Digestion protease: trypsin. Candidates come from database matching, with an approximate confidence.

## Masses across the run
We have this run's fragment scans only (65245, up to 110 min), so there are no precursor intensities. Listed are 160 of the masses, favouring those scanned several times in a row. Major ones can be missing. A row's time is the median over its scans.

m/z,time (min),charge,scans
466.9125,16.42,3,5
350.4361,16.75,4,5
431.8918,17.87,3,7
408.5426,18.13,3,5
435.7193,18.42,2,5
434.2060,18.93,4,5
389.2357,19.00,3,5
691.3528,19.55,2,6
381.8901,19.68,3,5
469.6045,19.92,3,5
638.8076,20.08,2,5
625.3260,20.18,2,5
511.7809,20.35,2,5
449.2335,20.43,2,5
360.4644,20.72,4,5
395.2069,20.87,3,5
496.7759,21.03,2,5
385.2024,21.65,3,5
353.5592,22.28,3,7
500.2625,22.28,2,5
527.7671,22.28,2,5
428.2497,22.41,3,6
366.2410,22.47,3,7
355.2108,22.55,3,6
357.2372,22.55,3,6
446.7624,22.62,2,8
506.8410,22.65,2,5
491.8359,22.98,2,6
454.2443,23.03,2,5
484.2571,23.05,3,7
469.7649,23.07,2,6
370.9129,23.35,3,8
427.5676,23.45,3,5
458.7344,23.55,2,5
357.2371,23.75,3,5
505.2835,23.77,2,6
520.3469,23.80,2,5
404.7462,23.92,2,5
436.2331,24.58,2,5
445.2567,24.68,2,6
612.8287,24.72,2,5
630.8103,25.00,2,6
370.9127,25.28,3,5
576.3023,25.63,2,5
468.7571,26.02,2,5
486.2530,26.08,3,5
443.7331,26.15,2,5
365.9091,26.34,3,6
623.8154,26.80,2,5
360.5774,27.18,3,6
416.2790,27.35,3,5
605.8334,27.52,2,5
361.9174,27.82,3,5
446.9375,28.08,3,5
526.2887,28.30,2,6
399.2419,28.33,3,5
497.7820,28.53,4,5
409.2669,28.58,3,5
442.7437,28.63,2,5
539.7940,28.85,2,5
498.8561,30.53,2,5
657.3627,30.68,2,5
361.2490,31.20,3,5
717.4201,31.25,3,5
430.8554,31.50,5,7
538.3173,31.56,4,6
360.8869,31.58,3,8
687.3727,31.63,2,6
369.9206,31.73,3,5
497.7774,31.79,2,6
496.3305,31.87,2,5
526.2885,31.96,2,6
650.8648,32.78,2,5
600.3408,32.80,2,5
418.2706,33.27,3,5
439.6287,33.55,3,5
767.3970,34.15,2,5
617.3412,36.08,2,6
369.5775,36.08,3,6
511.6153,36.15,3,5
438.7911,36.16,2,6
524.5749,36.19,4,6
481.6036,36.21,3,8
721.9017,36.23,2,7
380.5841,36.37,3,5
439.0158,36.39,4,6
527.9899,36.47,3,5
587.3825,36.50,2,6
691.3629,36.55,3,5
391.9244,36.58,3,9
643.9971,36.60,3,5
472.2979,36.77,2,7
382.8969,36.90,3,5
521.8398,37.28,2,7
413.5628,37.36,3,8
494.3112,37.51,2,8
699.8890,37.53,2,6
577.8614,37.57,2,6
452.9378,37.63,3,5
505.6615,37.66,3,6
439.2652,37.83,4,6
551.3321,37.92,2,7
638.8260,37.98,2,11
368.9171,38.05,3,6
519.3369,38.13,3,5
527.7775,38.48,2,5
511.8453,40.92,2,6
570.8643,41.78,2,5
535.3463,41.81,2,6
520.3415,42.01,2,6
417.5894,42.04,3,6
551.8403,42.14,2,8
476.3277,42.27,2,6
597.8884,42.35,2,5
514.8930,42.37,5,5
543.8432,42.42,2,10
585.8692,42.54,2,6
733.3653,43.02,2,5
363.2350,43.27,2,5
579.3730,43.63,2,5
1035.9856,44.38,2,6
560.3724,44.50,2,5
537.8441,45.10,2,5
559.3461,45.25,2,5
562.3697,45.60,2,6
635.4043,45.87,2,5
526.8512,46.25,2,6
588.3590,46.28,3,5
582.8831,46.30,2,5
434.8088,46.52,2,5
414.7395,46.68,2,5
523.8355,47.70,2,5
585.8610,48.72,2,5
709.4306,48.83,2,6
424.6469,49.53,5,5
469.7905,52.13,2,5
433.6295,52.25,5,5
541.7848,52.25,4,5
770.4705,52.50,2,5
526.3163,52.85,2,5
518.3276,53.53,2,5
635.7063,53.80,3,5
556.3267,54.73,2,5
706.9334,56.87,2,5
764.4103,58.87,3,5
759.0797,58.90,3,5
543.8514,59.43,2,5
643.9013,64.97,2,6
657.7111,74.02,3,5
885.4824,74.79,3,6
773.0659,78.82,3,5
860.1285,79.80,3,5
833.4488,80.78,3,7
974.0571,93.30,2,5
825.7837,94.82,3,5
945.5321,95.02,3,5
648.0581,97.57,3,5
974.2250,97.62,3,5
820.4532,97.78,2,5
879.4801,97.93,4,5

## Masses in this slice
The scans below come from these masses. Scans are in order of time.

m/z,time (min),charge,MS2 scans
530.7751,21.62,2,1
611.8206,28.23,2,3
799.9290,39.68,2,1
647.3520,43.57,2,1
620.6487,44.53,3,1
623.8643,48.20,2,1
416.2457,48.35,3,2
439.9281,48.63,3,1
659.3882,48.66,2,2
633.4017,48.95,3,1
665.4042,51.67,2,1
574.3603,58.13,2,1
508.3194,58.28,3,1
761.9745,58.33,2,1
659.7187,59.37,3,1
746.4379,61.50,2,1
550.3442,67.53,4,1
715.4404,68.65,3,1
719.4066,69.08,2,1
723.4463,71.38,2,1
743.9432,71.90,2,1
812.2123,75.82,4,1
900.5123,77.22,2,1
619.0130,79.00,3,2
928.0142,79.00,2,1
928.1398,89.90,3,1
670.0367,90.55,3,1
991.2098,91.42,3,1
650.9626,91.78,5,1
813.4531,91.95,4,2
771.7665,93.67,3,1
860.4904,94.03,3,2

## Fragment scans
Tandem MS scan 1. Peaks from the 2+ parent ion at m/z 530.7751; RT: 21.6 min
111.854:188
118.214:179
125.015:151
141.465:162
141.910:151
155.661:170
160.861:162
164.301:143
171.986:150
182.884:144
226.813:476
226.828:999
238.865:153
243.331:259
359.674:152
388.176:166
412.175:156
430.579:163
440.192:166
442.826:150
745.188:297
Peak identities: none
First choice: not identified

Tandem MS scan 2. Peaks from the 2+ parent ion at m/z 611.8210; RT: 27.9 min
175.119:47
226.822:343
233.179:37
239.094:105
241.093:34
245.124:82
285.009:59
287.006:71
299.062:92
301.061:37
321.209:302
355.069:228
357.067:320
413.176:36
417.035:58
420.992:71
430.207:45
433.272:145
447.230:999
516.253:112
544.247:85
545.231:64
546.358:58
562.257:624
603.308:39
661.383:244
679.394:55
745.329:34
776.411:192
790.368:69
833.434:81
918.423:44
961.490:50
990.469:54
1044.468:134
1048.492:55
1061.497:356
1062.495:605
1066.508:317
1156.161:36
Peak identities: 175.119 -> y1+, 245.124 -> y2-NH3+, 430.207 -> y4-NH3+, 433.272 -> b1+, 447.230 -> y4+, 544.247 -> y5-H2O+, 545.231 -> y5-NH3+, 546.358 -> b2+, 562.257 -> y5+, 603.308 -> precursor-NH3++, 661.383 -> b3+, 776.411 -> b4+, 790.368 -> y7+, 833.434 -> b5+, 961.490 -> b6+
First choice: (+304.21)-QLDN(+0.98)GQSR
Match confidence: secure

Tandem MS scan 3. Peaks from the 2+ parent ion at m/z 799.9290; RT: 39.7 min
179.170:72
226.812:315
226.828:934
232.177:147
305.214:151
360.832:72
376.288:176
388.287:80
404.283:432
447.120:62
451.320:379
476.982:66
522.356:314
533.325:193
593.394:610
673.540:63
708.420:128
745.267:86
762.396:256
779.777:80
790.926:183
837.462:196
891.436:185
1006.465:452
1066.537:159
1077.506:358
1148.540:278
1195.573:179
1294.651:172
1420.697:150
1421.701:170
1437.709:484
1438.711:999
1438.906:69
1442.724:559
Peak identities: 305.214 -> cleaved tag, 376.288 -> a1+, 404.283 -> b1+, 451.320 -> y1+, 522.356 -> y2+, 533.325 -> b2+, 593.394 -> y3+, 708.420 -> y4+, 762.396 -> b4+, 790.926 -> precursor-H2O++, 837.462 -> y5+, 891.436 -> b5+, 1006.465 -> b6+, 1066.537 -> y7+, 1077.506 -> b7+, 1148.540 -> b8+, 1195.573 -> y8+
First choice: (+304.21)-VENDEDAAK(+304.21)
Match confidence: secure

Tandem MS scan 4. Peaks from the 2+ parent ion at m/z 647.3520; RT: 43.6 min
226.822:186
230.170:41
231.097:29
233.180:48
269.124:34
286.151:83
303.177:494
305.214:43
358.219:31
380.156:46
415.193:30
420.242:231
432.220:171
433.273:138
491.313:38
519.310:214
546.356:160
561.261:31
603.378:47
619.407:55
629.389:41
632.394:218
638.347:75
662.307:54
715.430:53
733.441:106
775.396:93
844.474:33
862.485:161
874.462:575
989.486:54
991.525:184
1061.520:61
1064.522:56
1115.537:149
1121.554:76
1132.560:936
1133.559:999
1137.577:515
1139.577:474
Peak identities: 231.097 -> int. TE, 286.151 -> y2-NH3+, 303.177 -> y2+, 305.214 -> cleaved tag, 415.193 -> y3-NH3+, 420.242 -> b1+, 432.220 -> y3+, 491.313 -> a2+, 519.310 -> b2+, 561.261 -> y4+, 632.394 -> b3+, 638.347 -> precursor-H2O++, 662.307 -> y5+, 715.430 -> b4-H2O+, 733.441 -> b4+, 775.396 -> y6+, 844.474 -> b5-H2O+, 862.485 -> b5+, 874.462 -> y7+, 991.525 -> b6+
First choice: (+304.21)-DVLTEEQR
Match confidence: secure

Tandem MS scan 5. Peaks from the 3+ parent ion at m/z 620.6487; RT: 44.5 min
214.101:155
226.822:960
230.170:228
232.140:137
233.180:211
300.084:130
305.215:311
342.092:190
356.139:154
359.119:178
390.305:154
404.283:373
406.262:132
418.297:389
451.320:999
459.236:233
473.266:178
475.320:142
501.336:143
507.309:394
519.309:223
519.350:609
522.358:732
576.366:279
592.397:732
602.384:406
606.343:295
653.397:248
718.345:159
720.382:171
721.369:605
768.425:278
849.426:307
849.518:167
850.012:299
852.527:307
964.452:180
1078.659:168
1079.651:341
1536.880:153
Peak identities: 305.215 -> cleaved tag, 359.119 -> int. DQD, 404.283 -> b1+, 451.320 -> y1+, 519.309 -> b2+, 522.358 -> y2+, 606.343 -> b3+, 653.397 -> y3+, 721.369 -> b4+, 768.425 -> y4+, 849.426 -> b5+, 964.452 -> b6+
First choice: (+304.21)-VDSDQDQDMAK(+304.21)
Match confidence: secure

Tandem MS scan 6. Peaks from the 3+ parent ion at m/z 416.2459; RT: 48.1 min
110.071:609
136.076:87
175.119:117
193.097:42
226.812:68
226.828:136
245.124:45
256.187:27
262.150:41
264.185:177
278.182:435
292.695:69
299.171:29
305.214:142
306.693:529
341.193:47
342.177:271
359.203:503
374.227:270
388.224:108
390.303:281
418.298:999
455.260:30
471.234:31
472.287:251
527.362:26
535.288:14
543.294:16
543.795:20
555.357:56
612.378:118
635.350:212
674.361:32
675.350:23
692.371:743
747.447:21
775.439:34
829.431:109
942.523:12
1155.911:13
Peak identities: 110.071 -> imm. H, 136.076 -> imm. Y, 175.119 -> y1+, 245.124 -> y2-NH3+, 262.150 -> y2+, 278.182 -> b2++, 305.214 -> cleaved tag, 306.693 -> b3++, 341.193 -> y3-H2O+, 342.177 -> y3-NH3+, 359.203 -> y3+, 388.224 -> b4++, 390.303 -> a1+, 418.298 -> b1+, 455.260 -> y4-NH3+, 471.234 -> int. HGYL, 472.287 -> y4+, 527.362 -> a2+, 555.357 -> b2+, 612.378 -> b3+, 635.350 -> y5+, 674.361 -> y6-H2O+, 675.350 -> y6-NH3+, 692.371 -> y6+, 747.447 -> a4+, 775.439 -> b4+, 829.431 -> y7+
First choice: (+304.21)-LHGYLPSR
Match confidence: secure

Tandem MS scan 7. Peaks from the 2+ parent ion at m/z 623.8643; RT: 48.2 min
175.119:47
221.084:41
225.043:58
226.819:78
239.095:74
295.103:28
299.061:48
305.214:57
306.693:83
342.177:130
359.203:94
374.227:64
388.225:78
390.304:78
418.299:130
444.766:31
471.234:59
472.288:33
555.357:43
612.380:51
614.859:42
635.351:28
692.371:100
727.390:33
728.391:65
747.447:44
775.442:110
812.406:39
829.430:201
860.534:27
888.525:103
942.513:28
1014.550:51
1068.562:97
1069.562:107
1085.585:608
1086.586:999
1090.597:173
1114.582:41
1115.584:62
The same neutral mass as scan 6, in a different charge state and at about the same time. Shared peaks include scan 6's b4+, b4++, y1+, y3+, y4+, y5+, y6+ and y7+.
Peak identities: 175.119 -> y1+, 305.214 -> cleaved tag, 342.177 -> y3-NH3+, 359.203 -> y3+, 388.225 -> b4++, 390.304 -> a1+, 418.299 -> b1+, 444.766 -> b5++, 471.234 -> int. HGYL, 472.288 -> y4+, 555.357 -> b2+, 612.380 -> b3+, 614.859 -> precursor-H2O++, 635.351 -> y5+, 692.371 -> y6+, 747.447 -> a4+, 775.442 -> b4+, 812.406 -> y7-NH3+, 829.430 -> y7+, 860.534 -> a5+, 888.525 -> b5+
First choice: (+304.21)-LHGYLPSR
Match confidence: secure

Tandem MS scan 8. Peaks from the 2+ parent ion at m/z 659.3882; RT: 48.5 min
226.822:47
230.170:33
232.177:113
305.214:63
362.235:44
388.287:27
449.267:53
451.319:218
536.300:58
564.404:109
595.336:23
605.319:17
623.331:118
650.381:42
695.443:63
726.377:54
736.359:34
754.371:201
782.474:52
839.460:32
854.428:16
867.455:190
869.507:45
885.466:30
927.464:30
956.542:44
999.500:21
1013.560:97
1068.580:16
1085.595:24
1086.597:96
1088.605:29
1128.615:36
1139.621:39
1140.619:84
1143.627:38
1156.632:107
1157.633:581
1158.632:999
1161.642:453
Peak identities: 305.214 -> cleaved tag, 362.235 -> b1+, 449.267 -> b2+, 451.319 -> y1+, 536.300 -> b3+, 564.404 -> y2+, 595.336 -> a4+, 605.319 -> b4-H2O+, 623.331 -> b4+, 650.381 -> precursor-H2O++, 695.443 -> y3+, 726.377 -> a5+, 736.359 -> b5-H2O+, 754.371 -> b5+, 782.474 -> y4+, 839.460 -> a6+, 867.455 -> b6+, 869.507 -> y5+, 956.542 -> y6+
First choice: (+304.21)-GSSSMLK(+304.21)
Match confidence: secure

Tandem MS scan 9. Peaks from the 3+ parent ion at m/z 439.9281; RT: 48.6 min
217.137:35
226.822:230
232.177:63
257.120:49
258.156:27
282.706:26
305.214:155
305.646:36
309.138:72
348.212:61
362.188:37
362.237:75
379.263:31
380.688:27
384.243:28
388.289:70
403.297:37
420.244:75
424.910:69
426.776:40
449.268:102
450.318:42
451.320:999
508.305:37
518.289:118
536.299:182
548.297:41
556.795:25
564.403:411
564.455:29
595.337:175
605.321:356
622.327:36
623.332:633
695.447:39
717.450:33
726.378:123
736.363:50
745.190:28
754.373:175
The same neutral mass as scan 8, in a different charge state and at about the same time. The peaks in common include that scan's b1+, b2+, b3+, b4+, b5+, y1+, y2+ and y3+.
Peak identities: 282.706 -> y2++, 305.214 -> cleaved tag, 362.237 -> b1+, 449.268 -> b2+, 451.320 -> y1+, 508.305 -> a3+, 518.289 -> b3-H2O+, 536.299 -> b3+, 564.403 -> y2+, 595.337 -> a4+, 605.321 -> b4-H2O+, 623.332 -> b4+, 695.447 -> y3+, 726.378 -> a5+, 736.363 -> b5-H2O+, 754.373 -> b5+
First choice: (+304.21)-GSSSMLK(+304.21)
Match confidence: secure

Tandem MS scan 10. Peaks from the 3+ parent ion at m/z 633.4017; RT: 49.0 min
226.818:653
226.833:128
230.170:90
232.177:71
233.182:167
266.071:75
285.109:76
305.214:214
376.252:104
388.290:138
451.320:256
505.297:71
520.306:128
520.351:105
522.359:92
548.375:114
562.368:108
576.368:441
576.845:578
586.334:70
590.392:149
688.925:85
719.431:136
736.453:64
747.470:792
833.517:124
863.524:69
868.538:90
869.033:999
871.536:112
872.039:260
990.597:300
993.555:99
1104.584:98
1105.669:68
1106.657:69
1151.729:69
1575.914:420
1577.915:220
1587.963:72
Peak identities: 305.214 -> cleaved tag, 376.252 -> b1+, 451.320 -> y1+, 505.297 -> b2+, 522.359 -> y2+, 576.368 -> b5++, 590.392 -> y5++, 688.925 -> b7++, 719.431 -> b4+, 747.470 -> y4+, 1151.729 -> b5+
First choice: (+304.21)-AETLK(+304.21)PQAK(+304.21)
Match confidence: secure

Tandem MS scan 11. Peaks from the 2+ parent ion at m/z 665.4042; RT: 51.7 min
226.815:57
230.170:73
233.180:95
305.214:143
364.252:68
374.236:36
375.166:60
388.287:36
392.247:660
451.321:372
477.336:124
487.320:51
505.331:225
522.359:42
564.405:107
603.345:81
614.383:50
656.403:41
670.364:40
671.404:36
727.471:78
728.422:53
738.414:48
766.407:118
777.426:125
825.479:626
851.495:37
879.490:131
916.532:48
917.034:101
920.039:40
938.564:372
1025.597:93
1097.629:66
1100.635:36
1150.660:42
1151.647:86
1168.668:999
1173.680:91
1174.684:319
Peak identities: 305.214 -> cleaved tag, 364.252 -> a1+, 375.166 -> int. PGGY, 392.247 -> b1+, 451.321 -> y1+, 477.336 -> a2+, 487.320 -> b2-H2O+, 505.331 -> b2+, 614.383 -> y2+, 656.403 -> precursor-H2O++, 671.404 -> y3+, 728.422 -> y4+, 825.479 -> y5+, 851.495 -> a6+, 879.490 -> b6+, 938.564 -> y6+
First choice: (+304.21)-SIPGGYK(+304.21)
Match confidence: secure

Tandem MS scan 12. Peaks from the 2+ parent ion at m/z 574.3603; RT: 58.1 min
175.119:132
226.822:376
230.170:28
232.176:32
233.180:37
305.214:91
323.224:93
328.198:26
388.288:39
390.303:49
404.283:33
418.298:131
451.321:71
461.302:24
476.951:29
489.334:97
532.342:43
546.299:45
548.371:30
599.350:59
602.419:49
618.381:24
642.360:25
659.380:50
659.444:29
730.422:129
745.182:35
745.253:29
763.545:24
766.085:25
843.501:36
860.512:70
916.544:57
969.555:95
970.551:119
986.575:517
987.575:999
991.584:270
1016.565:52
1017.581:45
Peak identities: 175.119 -> y1+, 305.214 -> cleaved tag, 328.198 -> y3-NH3+, 390.303 -> a1+, 418.298 -> b1+, 489.334 -> b2+, 546.299 -> y6+, 602.419 -> b3+, 642.360 -> y7-NH3+, 659.380 -> y7+, 659.444 -> b4+, 730.422 -> y8+, 860.512 -> b7+
First choice: (+304.21)-IAIGSGGLR
Match confidence: secure

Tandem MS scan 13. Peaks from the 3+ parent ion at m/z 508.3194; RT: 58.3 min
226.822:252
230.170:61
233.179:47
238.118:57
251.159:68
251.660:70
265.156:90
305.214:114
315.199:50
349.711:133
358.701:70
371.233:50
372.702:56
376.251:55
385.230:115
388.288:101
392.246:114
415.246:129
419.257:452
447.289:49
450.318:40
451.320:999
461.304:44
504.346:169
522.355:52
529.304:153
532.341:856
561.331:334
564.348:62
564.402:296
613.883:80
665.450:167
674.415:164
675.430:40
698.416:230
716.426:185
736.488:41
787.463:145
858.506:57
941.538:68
Peak identities: 305.214 -> cleaved tag, 419.257 -> b1+, 451.320 -> y1+, 504.346 -> a2+, 532.341 -> b2+, 564.402 -> y2+, 665.450 -> y3+, 698.416 -> b4-H2O+, 716.426 -> b4+, 736.488 -> y4+, 787.463 -> b5+, 858.506 -> b6+, 941.538 -> b7-H2O+
First choice: (+304.21)-NIPSAATIK(+304.21)
Match confidence: secure

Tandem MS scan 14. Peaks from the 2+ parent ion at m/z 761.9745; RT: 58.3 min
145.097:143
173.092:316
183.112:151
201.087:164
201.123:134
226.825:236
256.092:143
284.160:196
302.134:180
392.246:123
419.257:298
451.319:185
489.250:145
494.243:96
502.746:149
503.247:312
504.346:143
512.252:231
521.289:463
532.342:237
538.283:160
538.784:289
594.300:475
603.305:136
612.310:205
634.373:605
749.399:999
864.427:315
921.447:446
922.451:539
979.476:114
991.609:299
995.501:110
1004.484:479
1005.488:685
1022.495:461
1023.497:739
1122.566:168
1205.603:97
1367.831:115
Same neutral mass as scan 13, at another charge and at about the same time. Shared peaks include scan 13's b1+, b2+ and y1+.
Peak identities: 419.257 -> b1+, 451.319 -> y1+, 504.346 -> a2+, 532.342 -> b2+, 991.609 -> y7+
First choice: (+304.21)-NIPSAATIK(+304.21)
Match confidence: probable

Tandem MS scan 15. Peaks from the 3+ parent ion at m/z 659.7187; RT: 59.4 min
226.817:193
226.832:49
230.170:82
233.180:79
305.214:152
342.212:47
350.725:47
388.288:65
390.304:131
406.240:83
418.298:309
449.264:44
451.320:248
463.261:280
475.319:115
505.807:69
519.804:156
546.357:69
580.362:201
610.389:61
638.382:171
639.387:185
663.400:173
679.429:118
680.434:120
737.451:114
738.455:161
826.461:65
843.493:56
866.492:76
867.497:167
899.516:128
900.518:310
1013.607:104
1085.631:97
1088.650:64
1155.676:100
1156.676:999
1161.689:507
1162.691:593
Peak identities: 305.214 -> cleaved tag, 342.212 -> b3++, 390.304 -> a1+, 406.240 -> b4++, 418.298 -> b1+, 451.320 -> y1+, 463.261 -> b5++, 519.804 -> b6++, 546.357 -> b2+, 663.400 -> y3+, 826.461 -> y4+
First choice: (+304.21)-LQHQNLLYPDK(+304.21)
Match confidence: secure

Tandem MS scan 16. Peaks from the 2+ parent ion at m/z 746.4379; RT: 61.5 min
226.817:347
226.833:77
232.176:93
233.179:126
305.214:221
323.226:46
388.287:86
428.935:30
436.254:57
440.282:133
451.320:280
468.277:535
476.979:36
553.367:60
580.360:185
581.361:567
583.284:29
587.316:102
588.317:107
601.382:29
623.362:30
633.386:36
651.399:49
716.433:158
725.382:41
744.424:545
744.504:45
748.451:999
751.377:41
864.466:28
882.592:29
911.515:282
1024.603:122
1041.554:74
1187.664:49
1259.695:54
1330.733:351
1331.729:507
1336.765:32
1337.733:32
Peak identities: 305.214 -> cleaved tag, 440.282 -> a1+, 451.320 -> y1+, 468.277 -> b1+, 553.367 -> a2+, 580.360 -> y2+, 581.361 -> b2+, 633.386 -> y3-H2O+, 651.399 -> y3+, 716.433 -> a3+, 744.424 -> b3+, 748.451 -> y4+, 911.515 -> y5+, 1024.603 -> y6+, 1041.554 -> b6+
First choice: (+304.21)-YLYPAEK(+304.21)
Match confidence: secure

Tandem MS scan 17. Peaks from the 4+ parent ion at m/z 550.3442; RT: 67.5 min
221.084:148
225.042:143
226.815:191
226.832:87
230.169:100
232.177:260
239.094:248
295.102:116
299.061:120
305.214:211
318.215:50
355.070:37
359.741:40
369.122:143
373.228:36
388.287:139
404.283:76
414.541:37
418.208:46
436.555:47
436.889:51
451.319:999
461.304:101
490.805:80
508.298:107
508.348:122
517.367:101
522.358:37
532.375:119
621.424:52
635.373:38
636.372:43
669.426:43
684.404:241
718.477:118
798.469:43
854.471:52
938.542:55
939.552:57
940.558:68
Peak identities: 305.214 -> cleaved tag, 359.741 -> y4++, 404.283 -> b1+, 451.319 -> y1+, 517.367 -> b2+, 621.424 -> y3+, 684.404 -> b7++, 718.477 -> y4+
First choice: (+304.21)-VIDTSK(+304.21)DIPIGK(+304.21)
Match confidence: probable

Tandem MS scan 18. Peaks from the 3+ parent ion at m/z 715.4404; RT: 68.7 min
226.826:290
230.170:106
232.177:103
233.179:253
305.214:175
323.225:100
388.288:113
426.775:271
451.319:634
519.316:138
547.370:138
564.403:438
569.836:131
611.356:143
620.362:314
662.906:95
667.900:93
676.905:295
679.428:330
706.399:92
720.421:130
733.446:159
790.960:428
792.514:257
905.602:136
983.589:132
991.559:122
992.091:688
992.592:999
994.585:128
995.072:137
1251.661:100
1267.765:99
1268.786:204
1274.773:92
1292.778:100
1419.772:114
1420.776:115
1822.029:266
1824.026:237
Peak identities: 305.214 -> cleaved tag, 426.775 -> b2++, 451.319 -> y1+, 519.316 -> b4++, 564.403 -> y2+, 569.836 -> b5++, 611.356 -> b6-H2O++, 620.362 -> b6++, 667.900 -> b7-H2O++, 676.905 -> b7++, 679.428 -> y3+, 733.446 -> b8++, 790.960 -> b9++, 792.514 -> y4+, 905.602 -> y5+, 1274.773 -> y9-H2O+, 1292.778 -> y9+
First choice: (+304.21)-K(+304.21)DGQTTLLDLK(+304.21)
Match confidence: secure

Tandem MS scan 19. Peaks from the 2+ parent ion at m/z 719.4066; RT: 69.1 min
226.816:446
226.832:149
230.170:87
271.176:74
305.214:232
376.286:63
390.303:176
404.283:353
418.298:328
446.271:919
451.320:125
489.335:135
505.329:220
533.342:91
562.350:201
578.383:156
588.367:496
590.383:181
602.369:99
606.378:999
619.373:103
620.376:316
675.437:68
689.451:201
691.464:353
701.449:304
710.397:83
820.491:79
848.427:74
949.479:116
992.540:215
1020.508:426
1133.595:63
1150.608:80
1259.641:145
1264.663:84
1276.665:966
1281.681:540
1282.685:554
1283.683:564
Peak identities: 271.176 -> y2-NH3+, 305.214 -> cleaved tag, 390.303 -> a1+, 418.298 -> b1+, 446.271 -> y4+, 489.335 -> b2+, 590.383 -> b3+, 689.451 -> b4+, 710.397 -> precursor-H2O++, 820.491 -> b5+, 848.427 -> y8+, 949.479 -> y9+, 992.540 -> b7+, 1020.508 -> y10+, 1150.608 -> b9+
First choice: (+304.21)-IATVMGDSALR
Match confidence: secure

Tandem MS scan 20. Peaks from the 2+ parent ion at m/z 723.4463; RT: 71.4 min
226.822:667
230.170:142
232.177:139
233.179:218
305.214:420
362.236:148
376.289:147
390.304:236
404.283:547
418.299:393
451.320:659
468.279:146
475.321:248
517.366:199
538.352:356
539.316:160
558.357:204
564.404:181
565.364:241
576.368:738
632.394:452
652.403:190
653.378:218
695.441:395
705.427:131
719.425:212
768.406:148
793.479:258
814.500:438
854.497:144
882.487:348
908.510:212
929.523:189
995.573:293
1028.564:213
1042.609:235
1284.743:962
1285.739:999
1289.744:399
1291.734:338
Peak identities: 305.214 -> cleaved tag, 376.289 -> a1+, 404.283 -> b1+, 451.320 -> y1+, 517.366 -> b2+, 564.404 -> y2+, 632.394 -> b3+, 719.425 -> b4+, 814.500 -> y4+, 854.497 -> a5+, 882.487 -> b5+, 929.523 -> y5+, 995.573 -> b6+, 1042.609 -> y6+
First choice: (+304.21)-VLDSYIK(+304.21)
Match confidence: secure

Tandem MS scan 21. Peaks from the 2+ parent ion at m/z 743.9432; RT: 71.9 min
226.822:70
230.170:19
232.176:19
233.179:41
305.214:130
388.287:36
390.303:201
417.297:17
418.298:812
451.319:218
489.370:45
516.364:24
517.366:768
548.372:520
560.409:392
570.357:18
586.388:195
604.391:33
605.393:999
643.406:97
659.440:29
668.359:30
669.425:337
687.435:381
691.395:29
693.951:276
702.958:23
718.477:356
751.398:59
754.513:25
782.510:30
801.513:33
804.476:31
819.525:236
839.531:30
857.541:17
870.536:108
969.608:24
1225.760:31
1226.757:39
Peak identities: 305.214 -> cleaved tag, 390.303 -> a1+, 418.298 -> b1+, 451.319 -> y1+, 489.370 -> a2+, 517.366 -> b2+, 548.372 -> y2+, 605.393 -> y3+, 668.359 -> b3+, 718.477 -> y4+, 751.398 -> b4-H2O+, 801.513 -> y5-H2O+, 819.525 -> y5+
First choice: (+304.21)-IVC(+47.98)TIGPK(+304.21)
Match confidence: probable

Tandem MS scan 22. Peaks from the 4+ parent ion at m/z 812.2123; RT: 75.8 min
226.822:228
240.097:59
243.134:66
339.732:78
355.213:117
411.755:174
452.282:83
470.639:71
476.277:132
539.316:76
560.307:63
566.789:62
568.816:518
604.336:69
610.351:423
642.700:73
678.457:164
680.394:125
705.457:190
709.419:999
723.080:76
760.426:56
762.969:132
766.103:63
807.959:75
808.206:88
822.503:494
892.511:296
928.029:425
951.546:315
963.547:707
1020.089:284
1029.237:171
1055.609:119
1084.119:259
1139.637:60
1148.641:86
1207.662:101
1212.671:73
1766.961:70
Peak identities: 226.822 -> y3+++, 243.134 -> int. LE, 339.732 -> y3++, 452.282 -> b1+, 470.639 -> y7+++, 539.316 -> b2+, 610.351 -> b3+, 642.700 -> y13+++, 678.457 -> y3+, 680.394 -> y14+++, 705.457 -> y7++, 709.419 -> b4+, 723.080 -> y16+++, 762.969 -> y8++, 807.959 -> precursor-NH3++++, 808.206 -> precursor-NH3++++ isotope, 822.503 -> b5+, 892.511 -> y11++, 928.029 -> y12++, 951.546 -> b6+, 963.547 -> y13++, 1020.089 -> y14++, 1055.609 -> y15++, 1084.119 -> y16++, 1139.637 -> y17-NH3++, 1207.662 -> b9+, 1212.671 -> y18++
First choice: (+304.21)-FSAVLEQGAIAAGSDDK(+304.21)AIDK(+304.21)AR
Match confidence: secure

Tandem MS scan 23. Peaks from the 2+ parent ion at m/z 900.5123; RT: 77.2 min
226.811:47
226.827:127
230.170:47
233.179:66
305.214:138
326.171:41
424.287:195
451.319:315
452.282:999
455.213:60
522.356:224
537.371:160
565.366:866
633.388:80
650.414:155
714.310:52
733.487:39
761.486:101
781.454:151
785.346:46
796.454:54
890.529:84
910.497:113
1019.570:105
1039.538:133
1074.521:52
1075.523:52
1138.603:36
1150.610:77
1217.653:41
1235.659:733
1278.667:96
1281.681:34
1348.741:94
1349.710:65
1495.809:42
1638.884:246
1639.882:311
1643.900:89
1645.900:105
Peak identities: 305.214 -> cleaved tag, 326.171 -> int. PVE, 424.287 -> a1+, 451.319 -> y1+, 452.282 -> b1+, 455.213 -> int. PVEE, 522.356 -> y2+, 537.371 -> a2+, 565.366 -> b2+, 633.388 -> y3-NH3+, 650.414 -> y3+, 714.310 -> int. PVEEMQ, 733.487 -> a4+, 761.486 -> b4+, 781.454 -> y4+, 890.529 -> b5+, 910.497 -> y5+, 1019.570 -> b6+, 1039.538 -> y6+, 1138.603 -> y7+, 1150.610 -> b7+, 1217.653 -> y8-H2O+, 1235.659 -> y8+, 1278.667 -> b8+, 1348.741 -> y9+, 1349.710 -> b9+
First choice: (+304.21)-FIPVEEMQAK(+304.21)
Match confidence: secure

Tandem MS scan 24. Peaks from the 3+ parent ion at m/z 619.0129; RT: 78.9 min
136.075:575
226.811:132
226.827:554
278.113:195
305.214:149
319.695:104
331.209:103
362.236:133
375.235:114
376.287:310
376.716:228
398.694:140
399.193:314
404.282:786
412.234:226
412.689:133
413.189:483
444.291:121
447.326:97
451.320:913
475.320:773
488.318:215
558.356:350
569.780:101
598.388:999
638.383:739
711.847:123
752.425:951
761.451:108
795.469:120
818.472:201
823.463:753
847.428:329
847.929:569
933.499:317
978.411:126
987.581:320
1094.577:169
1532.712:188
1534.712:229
Peak identities: 136.075 -> imm. Y, 278.113 -> int. YN, 305.214 -> cleaved tag, 362.236 -> b1+, 447.326 -> a2+, 451.320 -> y1+, 475.320 -> b2+, 598.388 -> y2+, 638.383 -> b3+, 752.425 -> b4+, 761.451 -> y3+, 795.469 -> a5+, 818.472 -> y4+, 823.463 -> b5+, 933.499 -> y5+, 1094.577 -> b8+
First choice: (+304.21)-GIYNAVDGYFK(+304.21)
Match confidence: secure

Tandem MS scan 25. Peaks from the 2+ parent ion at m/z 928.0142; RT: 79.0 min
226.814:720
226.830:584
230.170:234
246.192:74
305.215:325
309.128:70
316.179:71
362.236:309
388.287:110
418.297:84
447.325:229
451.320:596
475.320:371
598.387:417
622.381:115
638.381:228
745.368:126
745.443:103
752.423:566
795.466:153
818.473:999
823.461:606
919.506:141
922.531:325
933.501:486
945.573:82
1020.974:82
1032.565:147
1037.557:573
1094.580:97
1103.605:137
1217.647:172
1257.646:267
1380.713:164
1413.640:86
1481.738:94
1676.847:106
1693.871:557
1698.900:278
Same neutral mass as scan 24, in a different charge state and at about the same time. Shared peaks include scan 24's b3+, b4+, b5+, b8+, y1+, y2+, y4+ and y5+.
Peak identities: 305.215 -> cleaved tag, 362.236 -> b1+, 447.325 -> a2+, 451.320 -> y1+, 475.320 -> b2+, 598.387 -> y2+, 638.381 -> b3+, 752.423 -> b4+, 795.466 -> a5+, 818.473 -> y4+, 823.461 -> b5+, 919.506 -> precursor-NH3++, 922.531 -> b6+, 933.501 -> y5+, 1032.565 -> y6+, 1037.557 -> b7+, 1094.580 -> b8+, 1103.605 -> y7+, 1217.647 -> y8+, 1257.646 -> b9+, 1380.713 -> y9+
First choice: (+304.21)-GIYNAVDGYFK(+304.21)
Match confidence: secure

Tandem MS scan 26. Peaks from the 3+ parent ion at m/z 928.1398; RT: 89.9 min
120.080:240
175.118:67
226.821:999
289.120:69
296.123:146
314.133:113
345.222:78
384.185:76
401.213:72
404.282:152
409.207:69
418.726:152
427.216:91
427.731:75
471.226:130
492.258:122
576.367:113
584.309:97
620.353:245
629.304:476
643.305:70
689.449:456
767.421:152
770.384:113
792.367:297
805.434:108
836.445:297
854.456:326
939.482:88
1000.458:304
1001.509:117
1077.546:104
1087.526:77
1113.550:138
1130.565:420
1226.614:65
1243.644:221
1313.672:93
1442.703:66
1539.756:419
Peak identities: 120.080 -> imm. F, 175.118 -> y1+, 296.123 -> int. PES-H2O, 314.133 -> int. PES, 384.185 -> y3-NH3+, 401.213 -> y3+, 404.282 -> b1+, 427.216 -> int. LPES, 620.353 -> b3+, 629.304 -> y5+, 767.421 -> b4+, 770.384 -> y13++, 792.367 -> y6+, 836.445 -> b5-H2O+, 854.456 -> b5+, 1000.458 -> y8+, 1001.509 -> b6+, 1077.546 -> b16++, 1113.550 -> y9+, 1130.565 -> b7+, 1226.614 -> y10+, 1243.644 -> b8+, 1313.672 -> y11+, 1442.703 -> y12+, 1539.756 -> y13+
First choice: (+304.21)-VTDFSFELPESLIAHYPMPER
Match confidence: secure

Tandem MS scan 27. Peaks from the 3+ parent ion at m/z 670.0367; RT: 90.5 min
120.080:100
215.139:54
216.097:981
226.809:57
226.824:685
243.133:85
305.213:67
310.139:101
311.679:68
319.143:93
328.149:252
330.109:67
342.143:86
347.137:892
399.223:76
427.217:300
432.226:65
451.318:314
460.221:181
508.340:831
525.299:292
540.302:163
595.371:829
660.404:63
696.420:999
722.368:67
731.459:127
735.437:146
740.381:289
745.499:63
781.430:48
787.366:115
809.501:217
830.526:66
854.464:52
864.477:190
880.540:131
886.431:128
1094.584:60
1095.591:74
Peak identities: 215.139 -> int. IT, 216.097 -> b2+, 243.133 -> int. LE, 305.213 -> cleaved tag, 310.139 -> int. PTE-H2O, 319.143 -> a3+, 328.149 -> int. PTE, 330.109 -> b3-NH3+, 347.137 -> b3+, 427.217 -> int. PTEV, 432.226 -> a4+, 451.318 -> y1+, 460.221 -> b4+, 508.340 -> y2+, 540.302 -> int. PTEVL, 595.371 -> y3+, 696.420 -> y4+, 787.366 -> b7+, 809.501 -> y5+, 880.540 -> y6+, 886.431 -> b8+
First choice: TNMIPTEVLEAITSGK(+304.21)
Match confidence: secure

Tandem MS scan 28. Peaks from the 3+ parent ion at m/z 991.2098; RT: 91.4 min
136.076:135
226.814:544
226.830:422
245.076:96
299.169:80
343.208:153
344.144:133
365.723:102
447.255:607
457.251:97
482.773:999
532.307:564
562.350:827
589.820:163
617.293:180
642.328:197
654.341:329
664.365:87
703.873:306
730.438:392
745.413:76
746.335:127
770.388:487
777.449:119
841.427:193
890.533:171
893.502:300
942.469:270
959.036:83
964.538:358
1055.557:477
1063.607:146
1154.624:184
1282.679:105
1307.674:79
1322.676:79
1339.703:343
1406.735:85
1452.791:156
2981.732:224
Peak identities: 136.076 -> imm. Y, 245.076 -> int. DE, 299.169 -> int. LGQ, 343.208 -> y3+, 344.144 -> int. VDE, 457.251 -> y4+, 562.350 -> b3+, 617.293 -> int. PAYAVD, 642.328 -> y6+, 730.438 -> b5+, 770.388 -> y8+, 841.427 -> y9+, 893.502 -> b6+, 942.469 -> y10+, 964.538 -> b7+, 1055.557 -> y11+, 1063.607 -> b8+, 1154.624 -> y12+, 1282.679 -> y13+, 1307.674 -> b10+, 1322.676 -> y14-NH3+, 1339.703 -> y14+, 1406.735 -> b11+, 1452.791 -> y15+
First choice: (+304.21)-TGVPAYAVDEVILGQVLTAGAGQNPAR
Match confidence: secure

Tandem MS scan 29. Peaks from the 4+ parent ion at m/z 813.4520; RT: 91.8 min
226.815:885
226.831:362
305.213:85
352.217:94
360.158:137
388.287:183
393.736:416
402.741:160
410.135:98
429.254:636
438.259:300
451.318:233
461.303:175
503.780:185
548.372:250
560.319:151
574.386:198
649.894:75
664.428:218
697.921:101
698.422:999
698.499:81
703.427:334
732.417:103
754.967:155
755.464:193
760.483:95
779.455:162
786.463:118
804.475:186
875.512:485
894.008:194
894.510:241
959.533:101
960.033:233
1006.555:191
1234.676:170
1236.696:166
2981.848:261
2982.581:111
Peak identities: 305.213 -> cleaved tag, 360.158 -> int. MLD, 410.135 -> int. MYD, 451.318 -> y1+, 461.303 -> b2+, 574.386 -> b3+, 649.894 -> y6++, 664.428 -> y3+, 698.422 -> y7++, 703.427 -> b4+, 732.417 -> int. PSK(+304.21)N(+0.98), 754.967 -> y8++, 755.464 -> y8++ isotope, 779.455 -> y4+, 786.463 -> b5-H2O+, 804.475 -> b5+, 875.512 -> b6+, 894.008 -> y10++, 894.510 -> y10++ isotope, 959.533 -> y11++, 1006.555 -> b7+, 1234.676 -> b9+
First choice: (+304.21)-GVLETAMLDVMYDIPSK(+304.21)N(+0.98)NVK(+304.21)
Match confidence: secure

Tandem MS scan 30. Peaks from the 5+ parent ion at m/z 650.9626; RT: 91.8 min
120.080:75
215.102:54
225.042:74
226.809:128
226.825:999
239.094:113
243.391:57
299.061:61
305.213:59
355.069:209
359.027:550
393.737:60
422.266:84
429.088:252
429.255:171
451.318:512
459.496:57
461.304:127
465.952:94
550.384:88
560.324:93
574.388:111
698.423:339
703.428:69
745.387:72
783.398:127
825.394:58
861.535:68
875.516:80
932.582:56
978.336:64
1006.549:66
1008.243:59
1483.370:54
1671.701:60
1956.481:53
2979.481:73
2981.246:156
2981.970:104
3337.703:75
Peak identities: 305.213 -> cleaved tag, 451.318 -> y1+, 461.304 -> b2+, 465.952 -> y7+++, 550.384 -> y2+, 574.388 -> b3+, 698.423 -> y7++, 703.428 -> b4+, 875.516 -> b6+, 1006.549 -> b7+
First choice: (+304.21)-GVLETAMLDVMYDIPSK(+304.21)NN(+0.98)VK(+304.21)
Match confidence: uncertain
Competing matches: (+304.21)-GVLETAMLDVMYDIPSK(+304.21)N(+0.98)NVK(+304.21) (uncertain)

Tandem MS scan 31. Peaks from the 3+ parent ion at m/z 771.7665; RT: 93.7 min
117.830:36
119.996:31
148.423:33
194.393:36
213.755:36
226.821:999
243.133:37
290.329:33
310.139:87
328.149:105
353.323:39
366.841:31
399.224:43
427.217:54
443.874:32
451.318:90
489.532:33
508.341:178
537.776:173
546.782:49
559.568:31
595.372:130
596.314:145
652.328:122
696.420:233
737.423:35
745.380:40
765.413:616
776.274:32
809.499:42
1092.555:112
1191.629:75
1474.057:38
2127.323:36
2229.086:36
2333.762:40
Relative to scan 27, this peptide measures about 305.19 Da heavier. Shared peaks include scan 27's y1+, y2+, y3+, y4+ and y5+. Moved by the same mass: that scan's b3+ to 652.328, b4+ to 765.413, b7+ to 1092.555, b8+ to 1191.629.
Peak identities: 243.133 -> int. LE, 310.139 -> int. PTE-H2O, 328.149 -> int. PTE, 427.217 -> int. PTEV, 451.318 -> y1+, 508.341 -> y2+, 595.372 -> y3+, 652.328 -> b3+, 696.420 -> y4+, 765.413 -> b4+, 809.499 -> y5+, 1092.555 -> b7+, 1191.629 -> b8+
First choice: (+304.21)-TN(+0.98)MIPTEVLEAITSGK(+304.21)
Match confidence: probable

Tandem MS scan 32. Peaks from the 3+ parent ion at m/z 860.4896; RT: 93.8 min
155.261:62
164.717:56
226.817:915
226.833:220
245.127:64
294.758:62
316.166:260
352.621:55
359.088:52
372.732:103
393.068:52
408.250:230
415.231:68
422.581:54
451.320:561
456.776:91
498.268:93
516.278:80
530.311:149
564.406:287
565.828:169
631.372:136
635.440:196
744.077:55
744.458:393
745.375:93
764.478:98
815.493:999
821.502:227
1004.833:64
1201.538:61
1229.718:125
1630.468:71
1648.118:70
Peak identities: 245.127 -> int. PF, 316.166 -> int. APF, 415.231 -> int. PFAV, 451.320 -> y1+, 516.278 -> int. PFAVT, 564.406 -> y2+, 631.372 -> b4+, 635.440 -> y3+, 744.458 -> b5+, 764.478 -> y4+, 815.493 -> b6+, 821.502 -> y5+, 1229.718 -> b10+
First choice: (+304.21)-PASALAPFAVTADELGEALK(+304.21)
Match confidence: probable

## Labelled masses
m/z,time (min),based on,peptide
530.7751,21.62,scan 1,unlabelled
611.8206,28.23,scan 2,(+304.21)-QLDN(+0.98)GQSR
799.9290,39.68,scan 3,(+304.21)-VENDEDAAK(+304.21)
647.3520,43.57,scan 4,(+304.21)-DVLTEEQR
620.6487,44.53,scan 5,(+304.21)-VDSDQDQDMAK(+304.21)
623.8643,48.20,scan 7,(+304.21)-LHGYLPSR
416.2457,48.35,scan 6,(+304.21)-LHGYLPSR
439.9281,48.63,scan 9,(+304.21)-GSSSMLK(+304.21)
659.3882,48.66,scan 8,(+304.21)-GSSSMLK(+304.21)
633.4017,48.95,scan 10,(+304.21)-AETLK(+304.21)PQAK(+304.21)
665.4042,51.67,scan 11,(+304.21)-SIPGGYK(+304.21)
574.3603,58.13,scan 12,(+304.21)-IAIGSGGLR
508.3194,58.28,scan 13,(+304.21)-NIPSAATIK(+304.21)
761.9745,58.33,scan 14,(+304.21)-NIPSAATIK(+304.21)
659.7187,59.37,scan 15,(+304.21)-LQHQNLLYPDK(+304.21)
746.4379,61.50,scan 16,(+304.21)-YLYPAEK(+304.21)
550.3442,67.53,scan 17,(+304.21)-VIDTSK(+304.21)DIPIGK(+304.21)
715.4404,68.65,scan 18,(+304.21)-K(+304.21)DGQTTLLDLK(+304.21)
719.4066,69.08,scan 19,(+304.21)-IATVMGDSALR
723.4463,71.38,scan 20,(+304.21)-VLDSYIK(+304.21)
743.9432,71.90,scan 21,(+304.21)-IVC(+47.98)TIGPK(+304.21)
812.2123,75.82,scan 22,(+304.21)-FSAVLEQGAIAAGSDDK(+304.21)AIDK(+304.21)AR
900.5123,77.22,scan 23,(+304.21)-FIPVEEMQAK(+304.21)
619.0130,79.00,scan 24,(+304.21)-GIYNAVDGYFK(+304.21)
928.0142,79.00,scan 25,(+304.21)-GIYNAVDGYFK(+304.21)
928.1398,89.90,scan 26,(+304.21)-VTDFSFELPESLIAHYPMPER
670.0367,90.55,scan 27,TNMIPTEVLEAITSGK(+304.21)
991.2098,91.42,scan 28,(+304.21)-TGVPAYAVDEVILGQVLTAGAGQNPAR
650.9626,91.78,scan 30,(+304.21)-GVLETAMLDVMYDIPSK(+304.21)NN(+0.98)VK(+304.21) (uncertain)
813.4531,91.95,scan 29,(+304.21)-GVLETAMLDVMYDIPSK(+304.21)N(+0.98)NVK(+304.21)
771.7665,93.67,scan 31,(+304.21)-TN(+0.98)MIPTEVLEAITSGK(+304.21)
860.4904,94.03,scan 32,(+304.21)-PASALAPFAVTADELGEALK(+304.21)